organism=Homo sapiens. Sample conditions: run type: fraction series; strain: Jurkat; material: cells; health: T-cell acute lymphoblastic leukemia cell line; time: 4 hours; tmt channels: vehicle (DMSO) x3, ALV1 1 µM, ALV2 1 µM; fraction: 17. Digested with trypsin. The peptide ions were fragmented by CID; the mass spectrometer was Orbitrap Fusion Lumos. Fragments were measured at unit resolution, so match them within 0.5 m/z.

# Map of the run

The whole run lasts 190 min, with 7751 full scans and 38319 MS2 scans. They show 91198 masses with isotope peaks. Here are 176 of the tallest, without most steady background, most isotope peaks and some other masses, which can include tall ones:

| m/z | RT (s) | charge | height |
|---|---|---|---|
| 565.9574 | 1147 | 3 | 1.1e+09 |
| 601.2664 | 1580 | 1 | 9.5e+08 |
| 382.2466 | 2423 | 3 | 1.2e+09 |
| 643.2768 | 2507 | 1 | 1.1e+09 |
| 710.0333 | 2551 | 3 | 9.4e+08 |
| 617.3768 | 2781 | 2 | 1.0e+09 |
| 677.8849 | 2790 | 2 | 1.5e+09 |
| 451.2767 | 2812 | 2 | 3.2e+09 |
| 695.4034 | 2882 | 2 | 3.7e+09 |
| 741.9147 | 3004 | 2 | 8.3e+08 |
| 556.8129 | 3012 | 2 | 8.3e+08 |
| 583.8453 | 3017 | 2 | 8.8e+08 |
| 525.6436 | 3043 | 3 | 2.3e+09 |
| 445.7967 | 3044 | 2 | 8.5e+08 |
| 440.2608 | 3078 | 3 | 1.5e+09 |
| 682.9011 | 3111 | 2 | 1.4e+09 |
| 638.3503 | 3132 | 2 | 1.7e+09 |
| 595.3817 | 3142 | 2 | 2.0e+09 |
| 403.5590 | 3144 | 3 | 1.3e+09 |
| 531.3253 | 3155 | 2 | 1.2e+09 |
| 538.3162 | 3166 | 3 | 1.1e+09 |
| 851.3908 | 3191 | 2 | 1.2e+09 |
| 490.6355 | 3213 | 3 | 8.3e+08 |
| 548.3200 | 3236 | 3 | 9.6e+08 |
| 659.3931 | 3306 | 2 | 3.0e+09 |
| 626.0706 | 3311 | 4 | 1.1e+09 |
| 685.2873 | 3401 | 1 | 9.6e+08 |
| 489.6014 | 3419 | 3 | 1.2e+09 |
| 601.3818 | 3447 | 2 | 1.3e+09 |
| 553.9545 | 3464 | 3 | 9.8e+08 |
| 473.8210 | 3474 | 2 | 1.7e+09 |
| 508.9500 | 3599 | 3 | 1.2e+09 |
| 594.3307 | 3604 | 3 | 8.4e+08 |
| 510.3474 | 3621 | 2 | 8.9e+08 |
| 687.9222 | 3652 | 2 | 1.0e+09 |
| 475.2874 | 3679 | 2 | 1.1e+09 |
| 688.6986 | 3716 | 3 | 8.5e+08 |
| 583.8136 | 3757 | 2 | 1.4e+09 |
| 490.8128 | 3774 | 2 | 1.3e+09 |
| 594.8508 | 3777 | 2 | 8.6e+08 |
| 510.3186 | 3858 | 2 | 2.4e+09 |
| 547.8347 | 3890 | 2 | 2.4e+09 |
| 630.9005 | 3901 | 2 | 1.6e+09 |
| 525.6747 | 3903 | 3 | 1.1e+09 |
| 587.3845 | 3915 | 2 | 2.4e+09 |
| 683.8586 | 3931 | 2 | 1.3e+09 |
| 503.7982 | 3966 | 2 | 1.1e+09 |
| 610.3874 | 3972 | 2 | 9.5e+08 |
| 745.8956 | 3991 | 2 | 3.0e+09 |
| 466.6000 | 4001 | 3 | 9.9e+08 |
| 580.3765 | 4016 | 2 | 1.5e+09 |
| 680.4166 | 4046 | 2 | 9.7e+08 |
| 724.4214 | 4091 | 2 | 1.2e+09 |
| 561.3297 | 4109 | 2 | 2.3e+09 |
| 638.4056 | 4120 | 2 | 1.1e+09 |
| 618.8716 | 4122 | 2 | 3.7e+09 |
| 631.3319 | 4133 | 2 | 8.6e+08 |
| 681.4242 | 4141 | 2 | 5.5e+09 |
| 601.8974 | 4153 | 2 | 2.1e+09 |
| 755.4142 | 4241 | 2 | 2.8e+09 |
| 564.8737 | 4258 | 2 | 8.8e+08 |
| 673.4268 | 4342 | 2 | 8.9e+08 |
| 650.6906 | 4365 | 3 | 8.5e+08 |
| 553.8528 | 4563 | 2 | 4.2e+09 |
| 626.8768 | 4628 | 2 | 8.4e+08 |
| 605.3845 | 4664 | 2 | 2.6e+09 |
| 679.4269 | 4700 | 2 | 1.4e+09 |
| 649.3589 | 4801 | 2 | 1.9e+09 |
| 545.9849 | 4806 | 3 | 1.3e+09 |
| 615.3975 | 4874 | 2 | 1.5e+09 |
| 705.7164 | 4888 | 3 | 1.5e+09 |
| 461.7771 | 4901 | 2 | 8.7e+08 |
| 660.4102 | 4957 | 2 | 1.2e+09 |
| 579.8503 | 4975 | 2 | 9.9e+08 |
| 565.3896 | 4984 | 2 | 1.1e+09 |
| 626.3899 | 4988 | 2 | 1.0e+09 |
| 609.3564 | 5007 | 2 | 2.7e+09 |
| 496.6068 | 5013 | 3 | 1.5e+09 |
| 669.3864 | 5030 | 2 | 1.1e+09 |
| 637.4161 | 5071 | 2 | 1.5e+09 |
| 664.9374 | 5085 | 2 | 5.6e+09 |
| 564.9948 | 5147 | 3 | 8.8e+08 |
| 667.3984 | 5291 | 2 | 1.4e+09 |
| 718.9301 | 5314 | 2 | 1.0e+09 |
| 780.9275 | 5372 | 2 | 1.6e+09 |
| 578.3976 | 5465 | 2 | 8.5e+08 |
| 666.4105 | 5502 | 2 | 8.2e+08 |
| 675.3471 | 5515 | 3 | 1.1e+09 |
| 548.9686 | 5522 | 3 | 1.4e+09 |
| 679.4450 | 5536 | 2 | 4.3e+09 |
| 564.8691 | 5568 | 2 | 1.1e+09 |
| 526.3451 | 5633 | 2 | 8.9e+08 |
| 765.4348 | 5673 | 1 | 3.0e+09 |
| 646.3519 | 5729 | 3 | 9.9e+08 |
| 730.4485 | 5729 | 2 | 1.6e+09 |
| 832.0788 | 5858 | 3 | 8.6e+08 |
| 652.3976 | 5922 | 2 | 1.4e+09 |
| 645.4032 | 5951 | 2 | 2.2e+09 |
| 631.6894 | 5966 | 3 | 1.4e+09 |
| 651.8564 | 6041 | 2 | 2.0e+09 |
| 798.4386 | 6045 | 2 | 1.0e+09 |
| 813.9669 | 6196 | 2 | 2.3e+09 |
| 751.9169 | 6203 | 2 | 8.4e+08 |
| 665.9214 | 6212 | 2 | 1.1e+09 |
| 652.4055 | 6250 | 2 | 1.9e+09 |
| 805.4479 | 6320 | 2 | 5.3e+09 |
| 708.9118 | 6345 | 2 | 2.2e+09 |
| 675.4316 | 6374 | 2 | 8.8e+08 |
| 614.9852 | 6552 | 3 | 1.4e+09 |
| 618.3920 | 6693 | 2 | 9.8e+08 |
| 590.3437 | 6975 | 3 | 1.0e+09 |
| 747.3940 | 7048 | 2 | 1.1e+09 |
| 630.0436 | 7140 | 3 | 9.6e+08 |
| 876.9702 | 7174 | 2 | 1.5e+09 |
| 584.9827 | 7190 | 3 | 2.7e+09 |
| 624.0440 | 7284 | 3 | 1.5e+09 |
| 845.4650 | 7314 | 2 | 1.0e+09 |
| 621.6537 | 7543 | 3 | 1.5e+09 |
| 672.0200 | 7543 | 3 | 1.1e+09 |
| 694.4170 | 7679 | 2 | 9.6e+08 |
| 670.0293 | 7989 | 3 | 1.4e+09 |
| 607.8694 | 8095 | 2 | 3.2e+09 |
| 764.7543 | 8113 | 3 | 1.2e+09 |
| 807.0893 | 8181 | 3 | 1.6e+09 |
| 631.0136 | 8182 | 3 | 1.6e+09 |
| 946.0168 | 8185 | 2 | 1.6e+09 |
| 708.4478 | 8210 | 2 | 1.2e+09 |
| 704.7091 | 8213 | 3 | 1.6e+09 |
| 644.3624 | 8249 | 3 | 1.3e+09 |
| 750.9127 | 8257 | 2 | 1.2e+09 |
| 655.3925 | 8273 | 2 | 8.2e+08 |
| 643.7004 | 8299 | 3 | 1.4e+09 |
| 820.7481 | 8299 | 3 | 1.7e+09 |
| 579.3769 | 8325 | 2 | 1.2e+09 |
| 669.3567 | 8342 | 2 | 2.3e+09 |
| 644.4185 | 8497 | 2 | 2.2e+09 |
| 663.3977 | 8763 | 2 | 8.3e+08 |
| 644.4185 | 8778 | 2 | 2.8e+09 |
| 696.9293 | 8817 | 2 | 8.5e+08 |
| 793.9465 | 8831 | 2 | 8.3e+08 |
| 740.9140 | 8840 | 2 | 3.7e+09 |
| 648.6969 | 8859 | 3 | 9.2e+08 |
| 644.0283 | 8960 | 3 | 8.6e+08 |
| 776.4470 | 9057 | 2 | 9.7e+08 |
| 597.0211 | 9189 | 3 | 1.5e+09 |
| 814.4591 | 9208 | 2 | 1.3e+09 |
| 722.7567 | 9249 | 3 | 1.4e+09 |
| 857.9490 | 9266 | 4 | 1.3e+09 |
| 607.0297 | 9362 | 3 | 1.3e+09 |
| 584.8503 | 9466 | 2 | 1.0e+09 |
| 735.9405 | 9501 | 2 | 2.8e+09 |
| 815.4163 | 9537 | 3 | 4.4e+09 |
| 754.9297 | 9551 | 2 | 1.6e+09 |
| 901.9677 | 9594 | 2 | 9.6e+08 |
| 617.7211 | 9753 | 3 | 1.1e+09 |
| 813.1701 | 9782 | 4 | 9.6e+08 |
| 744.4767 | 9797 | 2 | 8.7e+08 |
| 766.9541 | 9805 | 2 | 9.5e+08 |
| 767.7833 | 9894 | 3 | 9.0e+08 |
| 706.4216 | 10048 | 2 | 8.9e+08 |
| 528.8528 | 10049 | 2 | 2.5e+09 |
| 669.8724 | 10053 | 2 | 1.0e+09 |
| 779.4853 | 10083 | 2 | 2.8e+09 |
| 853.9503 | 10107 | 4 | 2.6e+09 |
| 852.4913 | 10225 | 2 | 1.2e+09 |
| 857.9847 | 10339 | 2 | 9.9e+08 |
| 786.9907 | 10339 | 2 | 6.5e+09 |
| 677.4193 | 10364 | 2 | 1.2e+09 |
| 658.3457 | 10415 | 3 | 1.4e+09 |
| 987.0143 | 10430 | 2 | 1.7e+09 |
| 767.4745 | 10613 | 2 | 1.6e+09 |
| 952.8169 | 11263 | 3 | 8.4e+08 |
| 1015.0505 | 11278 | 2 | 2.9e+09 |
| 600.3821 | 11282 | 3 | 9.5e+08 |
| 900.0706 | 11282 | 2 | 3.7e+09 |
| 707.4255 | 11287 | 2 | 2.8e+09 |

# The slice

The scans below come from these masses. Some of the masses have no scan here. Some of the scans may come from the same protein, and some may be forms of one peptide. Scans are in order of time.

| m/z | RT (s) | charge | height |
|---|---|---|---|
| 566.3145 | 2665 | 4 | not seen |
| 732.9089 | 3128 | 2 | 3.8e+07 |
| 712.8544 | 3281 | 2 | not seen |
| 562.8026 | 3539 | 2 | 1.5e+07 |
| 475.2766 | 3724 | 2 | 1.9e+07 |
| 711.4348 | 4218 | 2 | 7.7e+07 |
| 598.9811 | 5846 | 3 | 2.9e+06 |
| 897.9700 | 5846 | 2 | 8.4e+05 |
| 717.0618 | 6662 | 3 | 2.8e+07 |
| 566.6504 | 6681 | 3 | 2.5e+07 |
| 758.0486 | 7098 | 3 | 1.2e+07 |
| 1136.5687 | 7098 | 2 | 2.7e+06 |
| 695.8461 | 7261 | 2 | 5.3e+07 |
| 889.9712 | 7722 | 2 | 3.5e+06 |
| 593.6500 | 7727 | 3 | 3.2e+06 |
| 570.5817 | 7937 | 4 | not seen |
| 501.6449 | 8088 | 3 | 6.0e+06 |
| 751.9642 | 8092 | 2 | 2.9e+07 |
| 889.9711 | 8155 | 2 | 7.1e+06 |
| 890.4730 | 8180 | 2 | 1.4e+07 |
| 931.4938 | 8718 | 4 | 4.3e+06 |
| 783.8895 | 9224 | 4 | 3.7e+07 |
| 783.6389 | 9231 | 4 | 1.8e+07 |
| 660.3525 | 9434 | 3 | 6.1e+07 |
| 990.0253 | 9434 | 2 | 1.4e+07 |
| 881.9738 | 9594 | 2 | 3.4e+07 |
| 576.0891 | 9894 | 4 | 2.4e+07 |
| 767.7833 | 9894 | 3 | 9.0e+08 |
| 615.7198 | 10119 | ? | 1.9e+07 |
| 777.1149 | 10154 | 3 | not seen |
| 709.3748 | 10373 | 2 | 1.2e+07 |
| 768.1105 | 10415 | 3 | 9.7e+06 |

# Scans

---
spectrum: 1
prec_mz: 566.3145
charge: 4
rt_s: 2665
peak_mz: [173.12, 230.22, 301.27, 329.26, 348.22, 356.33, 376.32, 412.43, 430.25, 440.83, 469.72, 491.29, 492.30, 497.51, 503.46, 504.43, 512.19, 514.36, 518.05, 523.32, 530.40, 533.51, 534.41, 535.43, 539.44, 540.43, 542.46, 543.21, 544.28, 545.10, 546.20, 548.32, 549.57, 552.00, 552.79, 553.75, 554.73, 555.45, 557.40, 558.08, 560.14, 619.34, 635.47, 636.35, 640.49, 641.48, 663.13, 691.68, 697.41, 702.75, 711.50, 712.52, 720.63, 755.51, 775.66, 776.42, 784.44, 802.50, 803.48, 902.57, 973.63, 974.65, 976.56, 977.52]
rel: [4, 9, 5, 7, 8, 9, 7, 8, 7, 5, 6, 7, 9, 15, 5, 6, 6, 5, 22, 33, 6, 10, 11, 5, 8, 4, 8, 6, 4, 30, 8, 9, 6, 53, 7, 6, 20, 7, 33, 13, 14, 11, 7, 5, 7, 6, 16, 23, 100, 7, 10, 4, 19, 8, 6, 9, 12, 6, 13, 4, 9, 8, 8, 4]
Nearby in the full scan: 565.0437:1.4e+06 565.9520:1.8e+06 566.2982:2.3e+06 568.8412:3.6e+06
Best match: (tmt)-AEHQQDSEDLFK(tmt)K(tmt)
Est. probability: 98%
Labelled peaks: 523.32 y9^3, 691.68 b10^2, 720.63 y8^2, 663.13 y7^2, 497.51 y4^2, 784.44 y9^2, 619.34 y6^2, 711.50 y8-H2O^2, 348.22 b4^2, 539.44 a3, 376.32 y1, 430.25 b2, 635.47 b9^2, 469.72 b6^2, 301.27 b1, 440.83 y3^2

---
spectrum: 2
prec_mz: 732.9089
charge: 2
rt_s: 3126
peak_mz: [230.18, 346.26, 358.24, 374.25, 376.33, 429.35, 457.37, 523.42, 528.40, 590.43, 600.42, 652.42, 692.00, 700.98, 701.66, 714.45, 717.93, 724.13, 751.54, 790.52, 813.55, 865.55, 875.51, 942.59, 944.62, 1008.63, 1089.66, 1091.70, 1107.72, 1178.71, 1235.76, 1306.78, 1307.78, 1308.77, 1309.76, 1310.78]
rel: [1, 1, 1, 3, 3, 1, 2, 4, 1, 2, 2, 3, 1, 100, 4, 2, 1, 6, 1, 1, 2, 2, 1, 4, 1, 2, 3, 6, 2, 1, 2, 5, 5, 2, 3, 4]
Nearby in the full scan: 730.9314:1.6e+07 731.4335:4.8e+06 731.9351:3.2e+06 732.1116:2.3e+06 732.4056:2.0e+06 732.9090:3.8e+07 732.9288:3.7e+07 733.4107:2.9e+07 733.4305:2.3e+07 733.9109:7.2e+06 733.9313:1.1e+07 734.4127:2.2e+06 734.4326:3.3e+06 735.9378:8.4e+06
Best match: (tmt)-GSPENVEFK(tmt)
Est. probability: 99%
Labelled peaks: 724.13 prec-H2O^2, 1091.70 y7, 942.59 b7, 523.42 y2, 376.33 y1, 1089.66 b8, 652.42 y3, 374.25 b2, 865.55 y5, 600.42 b4, 813.55 b6, 714.45 b5

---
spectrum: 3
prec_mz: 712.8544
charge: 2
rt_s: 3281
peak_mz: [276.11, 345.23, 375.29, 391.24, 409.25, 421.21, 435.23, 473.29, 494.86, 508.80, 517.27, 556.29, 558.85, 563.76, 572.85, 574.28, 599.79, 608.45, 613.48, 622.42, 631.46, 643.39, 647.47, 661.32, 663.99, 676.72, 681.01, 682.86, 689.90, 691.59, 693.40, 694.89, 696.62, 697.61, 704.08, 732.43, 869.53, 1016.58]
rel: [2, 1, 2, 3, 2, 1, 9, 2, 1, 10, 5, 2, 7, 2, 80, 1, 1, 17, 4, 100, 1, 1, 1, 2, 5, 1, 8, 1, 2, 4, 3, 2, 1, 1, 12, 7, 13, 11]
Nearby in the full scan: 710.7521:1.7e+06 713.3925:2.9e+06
Best match: (tmt)-DGATSAHFQVY
Est. probability: 99%
Labelled peaks: 622.42 b10^2, 572.85 b9^2, 869.53 b7, 704.08 prec-H2O^2, 1016.58 b8, 508.80 b8^2, 435.23 b7^2, 732.43 b6, 693.40 y5, 391.24 y3-H2O, 661.32 b5, 473.29 b3, 409.25 y3, 643.39 b5-H2O

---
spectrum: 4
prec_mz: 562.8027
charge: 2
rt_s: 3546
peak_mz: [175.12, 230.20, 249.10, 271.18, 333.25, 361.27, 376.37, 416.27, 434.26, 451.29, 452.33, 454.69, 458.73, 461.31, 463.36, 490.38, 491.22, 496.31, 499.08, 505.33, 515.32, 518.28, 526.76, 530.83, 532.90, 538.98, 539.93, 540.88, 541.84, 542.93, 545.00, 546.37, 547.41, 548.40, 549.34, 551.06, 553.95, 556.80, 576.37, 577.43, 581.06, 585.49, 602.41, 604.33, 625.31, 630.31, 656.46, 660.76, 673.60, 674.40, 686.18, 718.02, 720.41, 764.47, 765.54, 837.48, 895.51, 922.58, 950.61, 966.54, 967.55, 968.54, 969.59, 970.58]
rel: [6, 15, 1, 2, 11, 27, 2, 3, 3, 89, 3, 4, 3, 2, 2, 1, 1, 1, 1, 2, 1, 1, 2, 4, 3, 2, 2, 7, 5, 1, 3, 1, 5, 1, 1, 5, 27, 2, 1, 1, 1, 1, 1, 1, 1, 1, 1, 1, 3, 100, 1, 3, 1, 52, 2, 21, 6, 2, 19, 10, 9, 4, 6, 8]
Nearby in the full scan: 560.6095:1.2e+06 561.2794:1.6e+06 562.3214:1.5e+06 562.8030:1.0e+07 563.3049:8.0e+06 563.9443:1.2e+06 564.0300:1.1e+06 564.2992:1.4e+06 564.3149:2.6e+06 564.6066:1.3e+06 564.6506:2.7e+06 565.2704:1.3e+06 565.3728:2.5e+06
Best match: (tmt)-MPTDYIR
Est. probability: 95%
Labelled peaks: 674.40 b4, 451.29 y3, 764.47 y6, 553.95 prec-H2O^2, 361.27 b1, 837.48 b5, 950.61 b6, 333.25 a1, 175.12 y1, 434.26 y3-NH3, 452.33 y3 M+1, 765.54 y6 M+1

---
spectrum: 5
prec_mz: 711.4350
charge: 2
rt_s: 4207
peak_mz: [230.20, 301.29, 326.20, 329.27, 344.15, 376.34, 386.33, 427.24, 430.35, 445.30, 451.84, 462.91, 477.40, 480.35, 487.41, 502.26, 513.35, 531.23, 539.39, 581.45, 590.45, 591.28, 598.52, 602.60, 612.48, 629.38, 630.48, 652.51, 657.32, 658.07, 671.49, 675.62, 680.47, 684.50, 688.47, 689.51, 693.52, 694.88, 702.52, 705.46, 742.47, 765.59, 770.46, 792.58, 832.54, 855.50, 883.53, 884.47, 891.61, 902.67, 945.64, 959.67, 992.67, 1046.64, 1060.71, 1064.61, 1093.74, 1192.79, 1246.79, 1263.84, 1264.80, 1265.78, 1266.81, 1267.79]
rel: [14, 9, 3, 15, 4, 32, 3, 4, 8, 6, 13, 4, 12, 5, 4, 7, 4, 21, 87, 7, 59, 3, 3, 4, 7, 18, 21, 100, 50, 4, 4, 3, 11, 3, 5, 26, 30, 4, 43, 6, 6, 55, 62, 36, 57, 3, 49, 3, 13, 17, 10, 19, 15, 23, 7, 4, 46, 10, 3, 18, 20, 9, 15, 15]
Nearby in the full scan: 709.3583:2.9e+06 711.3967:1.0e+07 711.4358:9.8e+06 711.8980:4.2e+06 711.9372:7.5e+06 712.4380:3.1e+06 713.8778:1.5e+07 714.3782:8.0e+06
Best match: (tmt)-VTTVSDLTK(tmt)
Est. probability: 99%
Labelled peaks: 590.45 y3, 832.54 b6, 1093.74 y8, 702.52 prec-H2O^2, 792.58 y5, 376.34 y1, 689.51 a5, 1046.64 b8, 630.48 b4, 992.67 y7, 329.27 b1, 891.61 y6, 477.40 y2, 945.64 b7, 301.29 a1, 430.35 b2, 612.48 b4-H2O, 705.46 y4, 688.47 y4-NH3, 513.35 b3-H2O, 591.28 y3 M+1

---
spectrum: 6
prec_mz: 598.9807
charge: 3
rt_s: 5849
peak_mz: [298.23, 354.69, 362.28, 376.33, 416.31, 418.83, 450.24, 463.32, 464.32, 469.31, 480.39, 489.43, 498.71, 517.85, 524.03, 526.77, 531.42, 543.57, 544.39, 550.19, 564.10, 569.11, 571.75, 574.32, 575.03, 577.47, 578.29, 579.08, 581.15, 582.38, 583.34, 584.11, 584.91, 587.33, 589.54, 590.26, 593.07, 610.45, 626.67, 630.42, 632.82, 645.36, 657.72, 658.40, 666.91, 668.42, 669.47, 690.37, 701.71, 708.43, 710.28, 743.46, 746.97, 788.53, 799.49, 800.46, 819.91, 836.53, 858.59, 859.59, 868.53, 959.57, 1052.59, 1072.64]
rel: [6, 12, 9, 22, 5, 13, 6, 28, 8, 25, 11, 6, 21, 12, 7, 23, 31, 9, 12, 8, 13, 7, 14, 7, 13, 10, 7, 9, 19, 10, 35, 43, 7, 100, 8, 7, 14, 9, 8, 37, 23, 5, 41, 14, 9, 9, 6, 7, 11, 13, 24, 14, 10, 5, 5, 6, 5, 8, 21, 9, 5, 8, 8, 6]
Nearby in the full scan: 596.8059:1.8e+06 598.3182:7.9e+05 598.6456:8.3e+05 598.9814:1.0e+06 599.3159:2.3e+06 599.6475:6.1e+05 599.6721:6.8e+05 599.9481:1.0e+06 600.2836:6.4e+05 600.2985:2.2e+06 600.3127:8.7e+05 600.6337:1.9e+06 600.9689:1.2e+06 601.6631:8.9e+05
Best match: (tmt)-M(ox)M(ox)ALQTDIVDLQR
Est. probability: 99%
Labelled peaks: 630.42 y5, 583.34 b8^2, 531.42 y4, 469.31 b6^2, 526.77 b7^2, 632.82 b9^2, 858.59 y7, 593.07 prec-H2O^3, 743.46 y6, 708.43 b4, 544.39 y9^2, 517.85 b7-H2O^2, 480.39 y8^2, 746.97 b11^2, 859.59 y7 M+1, 1052.59 b7, 959.57 y8, 836.53 b5, 574.32 b8-H2O^2, 416.31 y3

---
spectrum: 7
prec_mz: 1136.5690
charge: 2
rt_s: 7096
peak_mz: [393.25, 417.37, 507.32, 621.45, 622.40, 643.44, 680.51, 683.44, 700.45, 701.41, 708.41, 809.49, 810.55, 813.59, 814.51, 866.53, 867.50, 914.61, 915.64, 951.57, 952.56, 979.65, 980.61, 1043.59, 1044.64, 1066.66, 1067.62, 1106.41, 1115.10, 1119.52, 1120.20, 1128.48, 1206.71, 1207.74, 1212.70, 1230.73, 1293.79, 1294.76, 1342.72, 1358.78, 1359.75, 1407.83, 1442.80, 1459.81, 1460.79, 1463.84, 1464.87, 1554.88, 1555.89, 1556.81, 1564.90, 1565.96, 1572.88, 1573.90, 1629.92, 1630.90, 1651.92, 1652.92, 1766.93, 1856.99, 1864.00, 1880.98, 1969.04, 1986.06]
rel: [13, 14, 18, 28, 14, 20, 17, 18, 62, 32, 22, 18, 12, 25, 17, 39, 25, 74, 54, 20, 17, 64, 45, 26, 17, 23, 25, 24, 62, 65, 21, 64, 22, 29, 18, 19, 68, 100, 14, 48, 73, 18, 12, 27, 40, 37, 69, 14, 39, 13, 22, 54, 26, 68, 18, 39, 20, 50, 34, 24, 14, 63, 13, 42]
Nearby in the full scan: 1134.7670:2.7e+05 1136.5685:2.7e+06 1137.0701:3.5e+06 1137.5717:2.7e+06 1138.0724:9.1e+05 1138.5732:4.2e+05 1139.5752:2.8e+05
Best match: (tmt)-YNNSTGISYETLGPEELR
Est. probability: 99%
Labelled peaks: 914.61 y8, 1293.79 y11, 1128.48 prec-NH3^2, 979.65 b7, 700.45 y6, 915.64 y8 M+1, 1358.78 b10, 980.61 b7 M+1, 1555.89 b12-NH3, 866.53 b6, 1463.84 y13, 701.41 y6 M+1, 621.45 b3, 1459.81 b11, 1572.88 b12, 1043.59 y9, 813.59 y7, 867.50 b6 M+1, 1066.66 b8, 1206.71 y10, 1564.90 y14, 708.41 b4, 951.57 a7, 643.44 y5, 1651.92 y15, 809.49 b5, 1629.92 b13, 1212.70 b9-NH3, 507.32 b2, 683.44 y6-NH3, 680.51 a4, 1044.64 y9 M+1, 417.37 y3, 622.40 b3 M+1, 1554.88 b12-H2O, 1556.81 b12-NH3 M+1, 393.25 b1, 810.55 b5 M+1, 1442.80 b11-NH3

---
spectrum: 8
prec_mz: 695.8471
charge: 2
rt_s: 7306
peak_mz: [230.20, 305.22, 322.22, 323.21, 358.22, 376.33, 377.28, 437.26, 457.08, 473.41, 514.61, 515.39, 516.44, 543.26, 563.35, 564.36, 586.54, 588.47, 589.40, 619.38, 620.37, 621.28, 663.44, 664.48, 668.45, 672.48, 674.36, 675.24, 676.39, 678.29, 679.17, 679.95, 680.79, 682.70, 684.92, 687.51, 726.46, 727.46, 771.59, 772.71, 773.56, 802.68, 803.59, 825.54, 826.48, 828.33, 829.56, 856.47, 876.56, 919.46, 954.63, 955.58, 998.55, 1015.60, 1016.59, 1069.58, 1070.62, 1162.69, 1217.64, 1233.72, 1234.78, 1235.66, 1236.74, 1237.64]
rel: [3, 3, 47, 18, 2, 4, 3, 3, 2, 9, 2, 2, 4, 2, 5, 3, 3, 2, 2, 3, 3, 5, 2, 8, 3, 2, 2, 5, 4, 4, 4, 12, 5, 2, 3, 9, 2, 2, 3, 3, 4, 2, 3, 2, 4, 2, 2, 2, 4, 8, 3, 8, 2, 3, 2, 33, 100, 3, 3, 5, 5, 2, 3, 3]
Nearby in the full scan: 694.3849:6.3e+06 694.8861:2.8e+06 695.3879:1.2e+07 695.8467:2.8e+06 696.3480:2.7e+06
Best match: (tmt)-FGEYVEDFR
Est. probability: 99%
Labelled peaks: 322.22 y2, 1069.58 b7, 563.35 b3, 305.22 y2-NH3, 954.63 b6, 437.26 y3, 828.33 y6, 825.54 b5, 726.46 b4

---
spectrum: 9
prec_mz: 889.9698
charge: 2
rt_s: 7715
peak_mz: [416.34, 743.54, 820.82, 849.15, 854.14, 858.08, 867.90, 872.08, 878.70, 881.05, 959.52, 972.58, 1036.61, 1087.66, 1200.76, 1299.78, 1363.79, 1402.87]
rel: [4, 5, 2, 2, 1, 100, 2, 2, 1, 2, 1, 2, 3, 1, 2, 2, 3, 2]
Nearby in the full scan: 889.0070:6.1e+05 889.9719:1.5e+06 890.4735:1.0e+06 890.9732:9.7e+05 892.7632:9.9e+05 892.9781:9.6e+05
Relative to scan 6, this peptide measures about 16.00 Da lighter. Shared peaks include that scan's y3 and y6. Moved by the same mass: scan 6's b7 to 1036.61.
Best match: (tmt)-M(ox)MALQTDIVDLQR
Est. probability: 90%
Other candidates: (tmt)-MM(ox)ALQTDIVDLQR, 10%
Labelled peaks, taking the likeliest candidate: 743.54 y6, 416.34 y3, 1363.79 b10, 1036.61 b7, 881.05 prec-H2O^2, 1402.87 y12, 1200.76 y10, 1087.66 y9

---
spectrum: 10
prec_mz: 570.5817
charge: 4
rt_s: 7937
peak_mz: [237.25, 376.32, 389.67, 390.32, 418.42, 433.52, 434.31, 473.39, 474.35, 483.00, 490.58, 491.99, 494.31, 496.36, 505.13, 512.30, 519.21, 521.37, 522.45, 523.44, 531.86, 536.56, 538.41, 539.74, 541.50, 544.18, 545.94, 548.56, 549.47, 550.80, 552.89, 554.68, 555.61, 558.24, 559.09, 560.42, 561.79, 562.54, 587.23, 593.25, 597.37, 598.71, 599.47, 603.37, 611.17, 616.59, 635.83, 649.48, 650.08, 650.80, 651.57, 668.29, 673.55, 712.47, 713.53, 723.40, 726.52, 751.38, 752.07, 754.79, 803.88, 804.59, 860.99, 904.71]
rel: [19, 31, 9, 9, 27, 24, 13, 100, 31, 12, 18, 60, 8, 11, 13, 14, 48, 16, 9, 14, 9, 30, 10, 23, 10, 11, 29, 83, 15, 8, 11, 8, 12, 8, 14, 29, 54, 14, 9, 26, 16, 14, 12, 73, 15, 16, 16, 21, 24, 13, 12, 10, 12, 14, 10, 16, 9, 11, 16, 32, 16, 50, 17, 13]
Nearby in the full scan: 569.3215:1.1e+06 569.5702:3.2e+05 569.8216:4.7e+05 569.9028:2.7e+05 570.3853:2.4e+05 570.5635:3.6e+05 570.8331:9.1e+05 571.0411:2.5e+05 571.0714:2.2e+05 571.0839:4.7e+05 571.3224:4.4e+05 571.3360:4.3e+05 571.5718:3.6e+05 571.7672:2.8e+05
Best match: K(tmt)YEQGFITDPVVLSPK(tmt)
Est. probability: 85%
Other candidates: (tmt)-KYEQGFITDPVVLSPK(tmt), 15%
Labelled peaks, taking the likeliest candidate: 473.39 y2, 548.56 b7^2, 491.99 b6^2, 754.79 b11^2, 376.32 y1, 474.35 y2 M+1, 560.42 y3, 418.42 b5^2, 593.25 y9^2, 649.48 y10^2, 521.37 b2, 673.55 y4

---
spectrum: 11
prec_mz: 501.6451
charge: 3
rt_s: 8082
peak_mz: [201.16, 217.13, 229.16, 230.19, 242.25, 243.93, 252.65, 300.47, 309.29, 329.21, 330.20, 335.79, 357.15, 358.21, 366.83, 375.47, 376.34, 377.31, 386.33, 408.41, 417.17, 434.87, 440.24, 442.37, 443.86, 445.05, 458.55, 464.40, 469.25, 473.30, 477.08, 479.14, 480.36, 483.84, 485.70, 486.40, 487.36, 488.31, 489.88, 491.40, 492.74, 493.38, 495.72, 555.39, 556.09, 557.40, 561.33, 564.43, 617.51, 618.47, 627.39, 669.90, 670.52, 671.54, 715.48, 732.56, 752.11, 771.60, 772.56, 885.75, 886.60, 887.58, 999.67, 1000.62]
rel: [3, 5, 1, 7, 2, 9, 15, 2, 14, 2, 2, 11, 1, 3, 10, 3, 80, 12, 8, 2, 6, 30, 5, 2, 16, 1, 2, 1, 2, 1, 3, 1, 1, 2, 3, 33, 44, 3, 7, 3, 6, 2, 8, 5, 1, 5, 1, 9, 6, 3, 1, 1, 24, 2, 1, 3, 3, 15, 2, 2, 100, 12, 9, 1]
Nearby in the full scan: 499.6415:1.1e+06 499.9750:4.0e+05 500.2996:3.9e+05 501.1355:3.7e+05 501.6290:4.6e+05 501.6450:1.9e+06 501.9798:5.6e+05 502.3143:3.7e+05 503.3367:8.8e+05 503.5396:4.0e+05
Best match: (tmt)-LVDITDIQK(tmt)
Est. probability: 99%
Labelled peaks: 886.60 b6, 376.34 y1, 487.36 y2-NH3, 486.40 y2-H2O, 434.87 b6-H2O^2, 670.52 b4, 443.86 b6^2, 771.60 b5, 252.65 y2^2, 309.29 y3^2, 887.58 b6 M+1, 377.31 y1 M+1, 335.79 b4^2, 366.83 y4^2, 564.43 b8^2, 999.67 b7, 386.33 b5^2, 617.51 y3, 557.40 b3, 555.39 b8-H2O^2, 618.47 y3 M+1, 488.31 y2-NH3 M+1, 732.56 y4, 491.40 b7-H2O^2, 442.37 b2, 671.54 b4 M+1, 772.56 b5 M+1, 1000.62 b7 M+1

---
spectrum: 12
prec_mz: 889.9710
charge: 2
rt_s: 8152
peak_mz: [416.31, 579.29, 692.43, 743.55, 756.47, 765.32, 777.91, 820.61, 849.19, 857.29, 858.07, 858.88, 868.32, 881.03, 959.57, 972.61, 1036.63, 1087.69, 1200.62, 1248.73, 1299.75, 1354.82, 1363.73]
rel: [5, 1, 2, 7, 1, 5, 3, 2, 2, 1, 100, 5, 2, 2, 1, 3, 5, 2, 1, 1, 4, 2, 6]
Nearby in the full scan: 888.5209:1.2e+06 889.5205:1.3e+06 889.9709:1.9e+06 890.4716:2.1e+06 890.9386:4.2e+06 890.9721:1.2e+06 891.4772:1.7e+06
The same precursor as scan 9, but 7 min later. Shared peaks include scan 9's b7, b10, y3, y6 and y9.
Best match: (tmt)-M(ox)MALQTDIVDLQR
Est. probability: 55%
Other candidates: (tmt)-MM(ox)ALQTDIVDLQR, 40%
Labelled peaks, taking the likeliest candidate: 858.07 y7, 743.55 y6, 1363.73 b10, 416.31 y3, 1036.63 b7, 858.88 y7 M+1, 1087.69 y9, 881.03 prec-H2O^2, 692.43 b4, 1248.73 b9

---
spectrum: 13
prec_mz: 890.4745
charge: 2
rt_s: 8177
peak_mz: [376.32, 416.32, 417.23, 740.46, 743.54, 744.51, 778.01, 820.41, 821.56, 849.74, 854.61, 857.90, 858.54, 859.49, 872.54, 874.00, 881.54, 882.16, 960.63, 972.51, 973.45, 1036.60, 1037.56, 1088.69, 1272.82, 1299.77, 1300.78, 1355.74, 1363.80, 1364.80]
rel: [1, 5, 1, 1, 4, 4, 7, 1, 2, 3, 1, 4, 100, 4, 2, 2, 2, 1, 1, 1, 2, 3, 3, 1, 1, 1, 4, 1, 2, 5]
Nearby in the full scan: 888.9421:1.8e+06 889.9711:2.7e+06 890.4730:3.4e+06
Best match: unknown

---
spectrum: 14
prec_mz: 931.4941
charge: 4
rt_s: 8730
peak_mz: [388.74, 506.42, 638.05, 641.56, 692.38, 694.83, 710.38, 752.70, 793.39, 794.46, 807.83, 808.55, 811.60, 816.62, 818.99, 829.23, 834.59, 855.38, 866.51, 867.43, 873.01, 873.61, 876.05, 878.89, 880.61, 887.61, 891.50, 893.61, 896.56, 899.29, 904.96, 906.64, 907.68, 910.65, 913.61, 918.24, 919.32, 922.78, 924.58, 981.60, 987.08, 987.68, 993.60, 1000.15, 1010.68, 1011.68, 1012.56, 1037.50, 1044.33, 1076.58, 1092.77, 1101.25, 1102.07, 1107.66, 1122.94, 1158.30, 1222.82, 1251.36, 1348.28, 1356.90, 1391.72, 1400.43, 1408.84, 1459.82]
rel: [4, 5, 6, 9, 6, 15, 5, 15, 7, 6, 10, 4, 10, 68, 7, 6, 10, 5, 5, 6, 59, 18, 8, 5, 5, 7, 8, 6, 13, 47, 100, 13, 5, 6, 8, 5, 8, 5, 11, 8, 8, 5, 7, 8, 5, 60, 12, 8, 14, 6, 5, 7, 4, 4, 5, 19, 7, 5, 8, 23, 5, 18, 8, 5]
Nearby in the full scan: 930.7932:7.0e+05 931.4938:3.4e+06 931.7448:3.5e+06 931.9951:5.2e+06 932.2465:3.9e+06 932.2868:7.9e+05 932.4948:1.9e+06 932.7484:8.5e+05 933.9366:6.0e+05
Best match: (tmt)-PGPTQTLSPNGENNNDIIQDNNGTIIPFRK(tmt)
Est. probability: 98%
Labelled peaks: 904.96 y22^3, 816.62 y12^2, 1011.68 b8, 1356.90 y22^2, 1158.30 y18^2, 1400.43 y23^2, 752.70 y11^2, 1044.33 y16^2, 906.64 b7-H2O, 896.56 a7, 1012.56 b8 M+1, 924.58 b7, 811.60 b6, 834.59 y20^3, 1408.84 b12, 987.08 y15^2, 876.05 b15^2, 993.60 b8-H2O, 1101.25 y17^2, 638.05 y9^2, 710.38 b5, 1251.36 y20^2

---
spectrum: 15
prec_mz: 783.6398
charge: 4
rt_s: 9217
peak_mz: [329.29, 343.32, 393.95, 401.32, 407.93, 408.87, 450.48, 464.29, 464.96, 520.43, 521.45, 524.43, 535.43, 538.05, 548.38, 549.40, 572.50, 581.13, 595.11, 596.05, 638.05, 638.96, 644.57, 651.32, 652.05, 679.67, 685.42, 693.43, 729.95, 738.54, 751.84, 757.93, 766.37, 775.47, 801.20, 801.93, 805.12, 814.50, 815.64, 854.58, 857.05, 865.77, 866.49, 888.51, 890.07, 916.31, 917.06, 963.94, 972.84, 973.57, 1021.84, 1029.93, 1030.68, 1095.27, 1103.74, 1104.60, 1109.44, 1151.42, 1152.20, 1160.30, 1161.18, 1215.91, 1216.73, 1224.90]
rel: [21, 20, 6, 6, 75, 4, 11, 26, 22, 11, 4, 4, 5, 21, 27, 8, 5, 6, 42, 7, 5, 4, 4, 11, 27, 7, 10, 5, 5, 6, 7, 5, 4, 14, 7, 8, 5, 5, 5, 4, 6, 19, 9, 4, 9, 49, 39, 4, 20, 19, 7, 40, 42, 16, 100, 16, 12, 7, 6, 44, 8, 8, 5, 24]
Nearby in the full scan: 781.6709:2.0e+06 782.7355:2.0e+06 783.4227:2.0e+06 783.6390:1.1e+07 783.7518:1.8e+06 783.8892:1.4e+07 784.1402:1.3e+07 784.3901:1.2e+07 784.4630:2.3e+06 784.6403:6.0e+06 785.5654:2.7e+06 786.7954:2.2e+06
Best match: (tmt)-GNFHEIFNLTENERPLAVC(cam)ENGWR
Est. probability: 99%
Labelled peaks: 407.93 b5^2, 916.31 y15^2, 595.11 b8^2, 1029.93 y17^2, 548.38 b3, 464.29 b6^2, 538.05 b7^2, 972.84 y16^2, 343.32 b4^2 or y2-H2O, 973.57 y8-H2O, 865.77 y14^2, 520.43 a3, 651.32 b9^2, 685.42 b4, 549.40 b3 M+1, 401.32 b2, 814.50 b5, 766.37 b11^2

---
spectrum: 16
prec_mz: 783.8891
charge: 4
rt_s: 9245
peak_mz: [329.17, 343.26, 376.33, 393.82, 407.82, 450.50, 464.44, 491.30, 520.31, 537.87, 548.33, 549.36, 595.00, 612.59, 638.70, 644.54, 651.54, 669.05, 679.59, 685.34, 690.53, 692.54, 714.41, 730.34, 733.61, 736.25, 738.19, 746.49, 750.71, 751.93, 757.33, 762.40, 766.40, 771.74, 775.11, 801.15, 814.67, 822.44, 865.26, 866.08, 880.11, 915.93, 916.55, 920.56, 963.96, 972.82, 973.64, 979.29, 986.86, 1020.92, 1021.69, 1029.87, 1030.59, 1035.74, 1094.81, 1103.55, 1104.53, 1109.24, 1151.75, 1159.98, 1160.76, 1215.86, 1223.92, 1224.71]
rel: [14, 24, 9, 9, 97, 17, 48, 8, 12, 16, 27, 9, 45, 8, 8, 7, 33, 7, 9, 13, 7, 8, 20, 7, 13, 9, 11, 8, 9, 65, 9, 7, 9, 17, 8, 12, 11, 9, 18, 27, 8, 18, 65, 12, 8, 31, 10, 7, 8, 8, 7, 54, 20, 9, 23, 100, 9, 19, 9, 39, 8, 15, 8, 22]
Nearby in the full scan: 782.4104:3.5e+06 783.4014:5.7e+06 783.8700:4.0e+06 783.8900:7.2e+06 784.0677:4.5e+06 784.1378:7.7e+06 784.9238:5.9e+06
Best match: (tmt)-GNFHEIFNLTENERPLAVC(cam)ENGWR as its M+1 isotope
Est. probability: 90%
Labelled peaks: 407.82 b5^2, 1029.87 y17^2, 464.44 b6^2, 595.00 b8^2, 1159.98 y19^2, 651.54 b9^2, 972.82 y16^2, 548.33 b3, 343.26 b4^2 or y2-H2O, 865.26 y14^2, 915.93 y15^2, 537.87 b7^2, 685.34 b4, 920.56 y7, 801.15 y13^2, 520.31 a3, 766.40 b11^2, 679.59 y11^2, 549.36 b3 M+1, 1223.92 y20^2, 644.54 b14^3

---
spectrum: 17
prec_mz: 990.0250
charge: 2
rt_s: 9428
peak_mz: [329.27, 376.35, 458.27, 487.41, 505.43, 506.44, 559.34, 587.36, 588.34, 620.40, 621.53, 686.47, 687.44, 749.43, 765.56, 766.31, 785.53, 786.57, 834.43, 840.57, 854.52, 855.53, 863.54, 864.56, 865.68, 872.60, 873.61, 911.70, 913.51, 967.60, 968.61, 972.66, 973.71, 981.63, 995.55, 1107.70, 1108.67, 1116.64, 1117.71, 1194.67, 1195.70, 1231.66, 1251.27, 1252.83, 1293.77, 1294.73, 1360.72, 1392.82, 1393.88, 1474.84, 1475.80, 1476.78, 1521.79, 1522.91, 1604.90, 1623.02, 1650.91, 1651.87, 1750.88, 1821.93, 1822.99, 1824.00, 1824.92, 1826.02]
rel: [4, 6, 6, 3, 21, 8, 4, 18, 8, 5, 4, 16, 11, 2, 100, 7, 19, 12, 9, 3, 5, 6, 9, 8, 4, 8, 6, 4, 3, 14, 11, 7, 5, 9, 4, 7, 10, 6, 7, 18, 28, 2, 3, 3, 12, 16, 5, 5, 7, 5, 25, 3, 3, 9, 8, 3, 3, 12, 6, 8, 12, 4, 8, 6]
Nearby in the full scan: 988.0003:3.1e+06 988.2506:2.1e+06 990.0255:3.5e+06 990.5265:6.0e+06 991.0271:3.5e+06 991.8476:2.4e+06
Best match: (tmt)-VEEVVSLMNEDEK(tmt)
Est. probability: 99%
Labelled peaks: 505.43 y2, 785.53 b5, 1194.67 y8, 587.36 b3, 686.47 b4, 967.60 b7-H2O, 1293.77 y9, 786.57 b5 M+1, 968.61 b7-H2O M+1, 863.54 y5, 872.60 b6, 588.34 b3 M+1, 506.44 y2 M+1, 1107.70 y7, 458.27 b2, 855.53 b6-NH3, 873.61 b6 M+1, 376.35 y1, 1116.64 b8, 1474.84 b11, 854.52 b6-H2O, 620.40 y3, 1392.82 y10, 559.34 a3, 329.27 b1, 1521.79 y11, 487.41 y2-H2O, 1650.91 y12, 749.43 y4

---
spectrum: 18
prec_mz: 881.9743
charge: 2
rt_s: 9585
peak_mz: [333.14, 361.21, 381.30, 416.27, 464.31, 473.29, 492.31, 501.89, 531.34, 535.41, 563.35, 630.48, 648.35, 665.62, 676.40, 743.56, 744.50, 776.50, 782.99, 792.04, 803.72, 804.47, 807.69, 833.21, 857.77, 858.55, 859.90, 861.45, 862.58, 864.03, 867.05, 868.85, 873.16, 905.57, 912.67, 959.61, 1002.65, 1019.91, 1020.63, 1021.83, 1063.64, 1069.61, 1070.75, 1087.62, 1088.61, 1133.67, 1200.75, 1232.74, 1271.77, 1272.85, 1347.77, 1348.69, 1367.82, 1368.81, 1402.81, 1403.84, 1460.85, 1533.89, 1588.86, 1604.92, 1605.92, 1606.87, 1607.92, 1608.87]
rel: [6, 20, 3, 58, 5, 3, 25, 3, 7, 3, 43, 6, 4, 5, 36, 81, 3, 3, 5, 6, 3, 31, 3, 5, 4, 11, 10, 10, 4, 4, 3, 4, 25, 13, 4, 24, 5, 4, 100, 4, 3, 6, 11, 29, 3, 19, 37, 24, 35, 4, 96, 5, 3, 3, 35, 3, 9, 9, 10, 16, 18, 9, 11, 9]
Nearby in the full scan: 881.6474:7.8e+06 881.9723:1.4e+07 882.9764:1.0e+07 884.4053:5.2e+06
Against scan 9, this peptide measures about 15.99 Da lighter. Shared peaks include that scan's y3, y6, y9, y10 and y12. Shifted by that mass: scan 9's b7 to 1020.63, b10 to 1347.77.
Best match: (tmt)-MMALQTDIVDLQR
Est. probability: 99%
Labelled peaks: 1020.63 b7, 1347.77 b10, 743.56 y6, 416.27 y3, 563.35 b3, 1200.75 y10, 676.40 b4, 1271.77 y11, 1402.81 y12, 804.47 b5, 1087.62 y9, 873.16 prec-H2O^2, 492.31 b2, 959.61 y8, 1232.74 b9, 361.21 b1, 1133.67 b8, 905.57 b6, 858.55 y7, 1588.86 b12, 1460.85 b11, 531.34 y4, 630.48 y5, 1069.61 y9-H2O, 333.14 a1, 1002.65 b7-H2O, 464.31 a2, 1348.69 b10 M+1, 1272.85 y11 M+1, 648.35 a4, 1088.61 y9 M+1, 535.41 a3, 744.50 y6 M+1, 1403.84 y12 M+1, 776.50 a5

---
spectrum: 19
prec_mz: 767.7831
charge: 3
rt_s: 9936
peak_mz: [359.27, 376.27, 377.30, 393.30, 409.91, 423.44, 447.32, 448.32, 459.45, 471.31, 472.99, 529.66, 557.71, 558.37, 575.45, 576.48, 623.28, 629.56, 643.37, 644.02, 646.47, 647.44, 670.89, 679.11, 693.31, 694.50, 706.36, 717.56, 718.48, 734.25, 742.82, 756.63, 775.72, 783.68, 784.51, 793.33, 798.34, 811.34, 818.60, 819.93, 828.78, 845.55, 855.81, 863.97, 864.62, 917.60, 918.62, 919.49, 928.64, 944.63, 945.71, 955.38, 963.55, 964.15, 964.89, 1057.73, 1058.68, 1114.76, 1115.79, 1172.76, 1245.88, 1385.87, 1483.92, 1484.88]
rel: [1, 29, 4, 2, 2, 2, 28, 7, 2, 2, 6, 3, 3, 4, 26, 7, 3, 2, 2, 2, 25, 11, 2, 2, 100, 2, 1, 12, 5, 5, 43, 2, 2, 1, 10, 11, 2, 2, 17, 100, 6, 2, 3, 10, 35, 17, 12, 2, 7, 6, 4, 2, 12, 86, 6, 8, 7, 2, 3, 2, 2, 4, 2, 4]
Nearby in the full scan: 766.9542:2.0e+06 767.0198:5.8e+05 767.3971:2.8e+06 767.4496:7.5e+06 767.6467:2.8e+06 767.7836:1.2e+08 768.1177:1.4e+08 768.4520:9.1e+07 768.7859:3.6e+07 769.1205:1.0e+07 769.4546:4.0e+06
Best match: (tmt)-YPNLQVIGGNVVTAAQAK(tmt)
Est. probability: 99%
Labelled peaks: 693.31 b11^2, 819.93 b14-H2O^2, 742.82 b12^2, 376.27 y1, 447.32 y2, 575.45 y3, 646.47 y4, 917.60 y7, 818.60 y6, 963.55 b17^2, 918.62 y7 M+1, 717.56 y5, 793.33 y14^2 or b13^2, 647.44 y4 M+1, 863.97 b15^2, 1057.73 b7, 448.32 y2 M+1, 944.63 b6, 828.78 b14^2, 718.48 y5 M+1, 945.71 b6 M+1, 377.30 y1 M+1, 393.30 b1, 409.91 y6^2, 955.38 y17^2, 1114.76 b8, 845.55 b5, 1483.92 b12

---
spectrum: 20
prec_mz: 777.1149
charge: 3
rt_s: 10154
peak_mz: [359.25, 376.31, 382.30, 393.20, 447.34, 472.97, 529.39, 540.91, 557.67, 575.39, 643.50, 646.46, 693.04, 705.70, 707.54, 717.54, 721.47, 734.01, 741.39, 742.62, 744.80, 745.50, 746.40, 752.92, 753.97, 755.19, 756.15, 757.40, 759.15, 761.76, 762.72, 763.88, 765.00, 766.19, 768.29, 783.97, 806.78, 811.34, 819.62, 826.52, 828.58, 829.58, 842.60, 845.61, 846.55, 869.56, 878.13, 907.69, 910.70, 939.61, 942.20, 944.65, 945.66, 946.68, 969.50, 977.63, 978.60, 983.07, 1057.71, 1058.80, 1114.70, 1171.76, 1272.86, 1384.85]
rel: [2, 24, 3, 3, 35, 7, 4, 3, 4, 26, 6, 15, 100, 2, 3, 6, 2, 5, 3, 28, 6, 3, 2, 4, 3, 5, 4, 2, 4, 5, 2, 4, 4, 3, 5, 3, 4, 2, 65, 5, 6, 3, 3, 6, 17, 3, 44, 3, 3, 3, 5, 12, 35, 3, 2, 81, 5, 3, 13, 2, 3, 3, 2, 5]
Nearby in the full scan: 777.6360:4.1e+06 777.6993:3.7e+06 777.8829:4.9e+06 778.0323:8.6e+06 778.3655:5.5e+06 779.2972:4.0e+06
Compared with scan 19, this peptide measures about 28.00 Da heavier. Shared peaks include scan 19's b7, b8, b11^2, b12^2, y1, y2, y3 and y4. Shifted by that mass, divided by the ion's charge: scan 19's b14^2 to 842.60, b15^2 to 878.13, b17^2 to 977.63, y6 to 846.55, y7 to 945.66.
Best match: (tmt)-YPNLQVIGGNVVT(fo)AAQAK(tmt)
Est. probability: 80%
Labelled peaks: 693.04 b11^2, 977.63 b17^2, 878.13 b15^2, 447.34 y2, 945.66 y7, 742.62 b12^2, 575.39 y3, 376.31 y1, 846.55 y6, 646.46 y4, 1057.71 b7, 944.65 b6, 643.50 b10^2, 845.61 b5, 942.20 b16^2, 1384.85 b11, 946.68 y7 M+1, 842.60 b14^2, 1171.76 b9, 1114.70 b8, 1058.80 b7 M+1, 1272.86 y11

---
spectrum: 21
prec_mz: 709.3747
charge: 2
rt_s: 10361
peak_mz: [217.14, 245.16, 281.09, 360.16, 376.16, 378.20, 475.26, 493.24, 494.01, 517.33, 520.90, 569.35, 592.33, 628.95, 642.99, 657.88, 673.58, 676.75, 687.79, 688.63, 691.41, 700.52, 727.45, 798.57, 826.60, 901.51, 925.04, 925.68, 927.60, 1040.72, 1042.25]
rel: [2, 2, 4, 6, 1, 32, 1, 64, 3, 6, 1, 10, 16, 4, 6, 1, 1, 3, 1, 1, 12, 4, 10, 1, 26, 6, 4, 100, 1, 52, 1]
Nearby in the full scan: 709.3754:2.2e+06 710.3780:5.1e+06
Best match: (tmt)-GTEPIVVDPFD
Est. probability: 99%
Labelled peaks: 925.68 b7, 493.24 y4, 1040.72 b8, 378.20 y3, 826.60 b6, 592.33 y5, 691.41 y6, 727.45 b5, 901.51 y8, 517.33 b3, 281.09 y2, 700.52 prec-H2O^2, 475.26 y4-H2O

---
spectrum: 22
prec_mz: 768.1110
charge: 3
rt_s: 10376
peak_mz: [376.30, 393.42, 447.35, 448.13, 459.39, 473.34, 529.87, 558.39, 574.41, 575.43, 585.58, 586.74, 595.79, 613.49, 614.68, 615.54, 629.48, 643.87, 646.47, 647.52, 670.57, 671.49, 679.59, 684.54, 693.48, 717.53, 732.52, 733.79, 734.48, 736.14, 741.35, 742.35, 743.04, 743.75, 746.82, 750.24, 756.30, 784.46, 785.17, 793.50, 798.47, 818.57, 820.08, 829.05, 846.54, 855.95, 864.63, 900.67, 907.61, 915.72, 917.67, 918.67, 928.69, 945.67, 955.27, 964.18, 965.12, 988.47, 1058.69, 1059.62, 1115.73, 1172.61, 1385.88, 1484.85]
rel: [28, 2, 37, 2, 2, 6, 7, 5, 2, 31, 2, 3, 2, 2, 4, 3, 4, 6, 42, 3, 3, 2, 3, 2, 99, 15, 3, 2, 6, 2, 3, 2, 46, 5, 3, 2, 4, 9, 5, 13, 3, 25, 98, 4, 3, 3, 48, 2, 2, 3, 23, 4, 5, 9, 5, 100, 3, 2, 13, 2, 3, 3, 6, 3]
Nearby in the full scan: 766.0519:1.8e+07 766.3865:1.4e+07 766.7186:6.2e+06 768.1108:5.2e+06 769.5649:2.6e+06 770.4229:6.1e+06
Relative to scan 19, the neutral mass is about 0.98 Da heavier. Recurring here: that scan's b14^2, y1, y2, y3, y4, y5, y6 and y7.
Best match: (tmt)-YPN(deam)LQVIGGNVVTAAQAK(tmt)
Est. probability: 90%
Other candidates: (tmt)-YPNLQ(deam)VIGGNVVTAAQAK(tmt), 5%
Labelled peaks, taking the likeliest candidate: 964.18 b17^2, 693.48 b11^2, 820.08 b14-H2O^2, 864.63 b15^2, 743.04 b12^2, 646.47 y4, 447.35 y2, 575.43 y3, 376.30 y1, 818.57 y6, 917.67 y7, 717.53 y5, 1058.69 b7, 945.67 b6, 1385.88 b11, 643.87 b10^2, 829.05 b14^2, 918.67 y7 M+1, 629.48 y4-NH3, 1484.85 b12, 679.59 y12^2, 846.54 b5, 647.52 y4 M+1, 1172.61 b9, 1115.73 b8, 393.42 b1, 684.54 b11-H2O^2, 900.67 y7-NH3, 459.39 y7^2, 1059.62 b7 M+1

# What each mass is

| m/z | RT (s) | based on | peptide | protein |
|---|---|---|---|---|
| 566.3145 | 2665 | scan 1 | (tmt)-AEHQQDSEDLFK(tmt)K(tmt) | SUN2 |
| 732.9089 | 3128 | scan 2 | (tmt)-GSPENVEFK(tmt) | SIRPG |
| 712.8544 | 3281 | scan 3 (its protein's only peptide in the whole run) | (tmt)-DGATSAHFQVY | RNFT2 (rests on one peptide) |
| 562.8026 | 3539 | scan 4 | (tmt)-MPTDYIR | GRAMD4 |
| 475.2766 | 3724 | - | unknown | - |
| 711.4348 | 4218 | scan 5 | (tmt)-VTTVSDLTK(tmt) | SIRPG (or a close relative) |
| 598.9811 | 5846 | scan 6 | (tmt)-M(ox)M(ox)ALQTDIVDLQR | IKBKB |
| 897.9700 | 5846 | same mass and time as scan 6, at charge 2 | (tmt)-M(ox)M(ox)ALQTDIVDLQR | IKBKB |
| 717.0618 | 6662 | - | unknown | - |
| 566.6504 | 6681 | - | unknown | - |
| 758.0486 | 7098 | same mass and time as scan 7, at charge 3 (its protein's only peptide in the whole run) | (tmt)-YNNSTGISYETLGPEELR | ATXN7L3 (rests on one peptide) |
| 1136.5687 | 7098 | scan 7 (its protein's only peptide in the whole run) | (tmt)-YNNSTGISYETLGPEELR | ATXN7L3 (rests on one peptide) |
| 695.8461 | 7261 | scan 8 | (tmt)-FGEYVEDFR | GRAMD4 |
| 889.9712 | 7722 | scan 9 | (tmt)-M(ox)MALQTDIVDLQR (site uncertain) | IKBKB |
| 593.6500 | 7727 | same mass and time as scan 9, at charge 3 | (tmt)-M(ox)MALQTDIVDLQR (site uncertain) | IKBKB |
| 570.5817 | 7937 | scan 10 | K(tmt)YEQGFITDPVVLSPK(tmt) (site uncertain) | IMPDH2 |
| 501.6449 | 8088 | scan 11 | (tmt)-LVDITDIQK(tmt) | GRAMD4 |
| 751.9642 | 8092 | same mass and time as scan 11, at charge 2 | (tmt)-LVDITDIQK(tmt) | GRAMD4 |
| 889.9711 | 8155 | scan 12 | (tmt)-M(ox)MALQTDIVDLQR (site uncertain) | IKBKB |
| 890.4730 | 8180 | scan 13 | unknown | - |
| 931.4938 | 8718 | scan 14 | (tmt)-PGPTQTLSPNGENNNDIIQDNNGTIIPFRK(tmt) | MAPRE2 |
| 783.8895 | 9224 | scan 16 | (tmt)-GNFHEIFNLTENERPLAVC(cam)ENGWR as its M+1 isotope | GRAMD4 |
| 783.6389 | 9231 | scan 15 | (tmt)-GNFHEIFNLTENERPLAVC(cam)ENGWR | GRAMD4 |
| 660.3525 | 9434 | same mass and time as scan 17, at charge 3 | (tmt)-VEEVVSLMNEDEK(tmt) | IKBKB |
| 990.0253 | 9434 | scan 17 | (tmt)-VEEVVSLMNEDEK(tmt) | IKBKB |
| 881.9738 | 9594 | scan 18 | (tmt)-MMALQTDIVDLQR | IKBKB |
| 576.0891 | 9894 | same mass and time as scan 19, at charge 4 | (tmt)-YPNLQVIGGNVVTAAQAK(tmt) | IMPDH2 |
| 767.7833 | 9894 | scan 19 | (tmt)-YPNLQVIGGNVVTAAQAK(tmt) | IMPDH2 |
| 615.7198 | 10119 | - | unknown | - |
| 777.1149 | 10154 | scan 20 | (tmt)-YPNLQVIGGNVVT(fo)AAQAK(tmt) (uncertain) | IMPDH2, if the peptide is right |
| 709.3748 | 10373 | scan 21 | (tmt)-GTEPIVVDPFD | CBL |
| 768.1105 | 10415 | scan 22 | (tmt)-YPN(deam)LQVIGGNVVTAAQAK(tmt) (site uncertain) | IMPDH2 |

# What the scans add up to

- Scans 2 and 5: 2 peptides of Signal-regulatory protein gamma (SIRPG, Q9P1W8). These scans cover residues 88-96 and 125-133 of its 387 residues. 1 of the peptides could also come from a close relative.
- Scans 4, 8, 11, 15 and 16: 4 peptides of GRAM domain-containing protein 4 (GRAMD4, Q6IC98). These scans cover residues 174-182, 445-468, 478-484 and 513-521 of its 578 residues.
- Scans 6, 9, 12, 17 and 18: 2 peptides of Inhibitor of nuclear factor kappa-B kinase subunit beta (IKBKB, O14920). These scans cover residues 537-549 and 629-641 of its 756 residues.
- Scans 10, 19 and 22: 2 peptides of Inosine-5'-monophosphate dehydrogenase 2 (IMPDH2, P12268). These scans cover residues 109-124 and 294-311 of its 514 residues. Scan 20 may belong here too.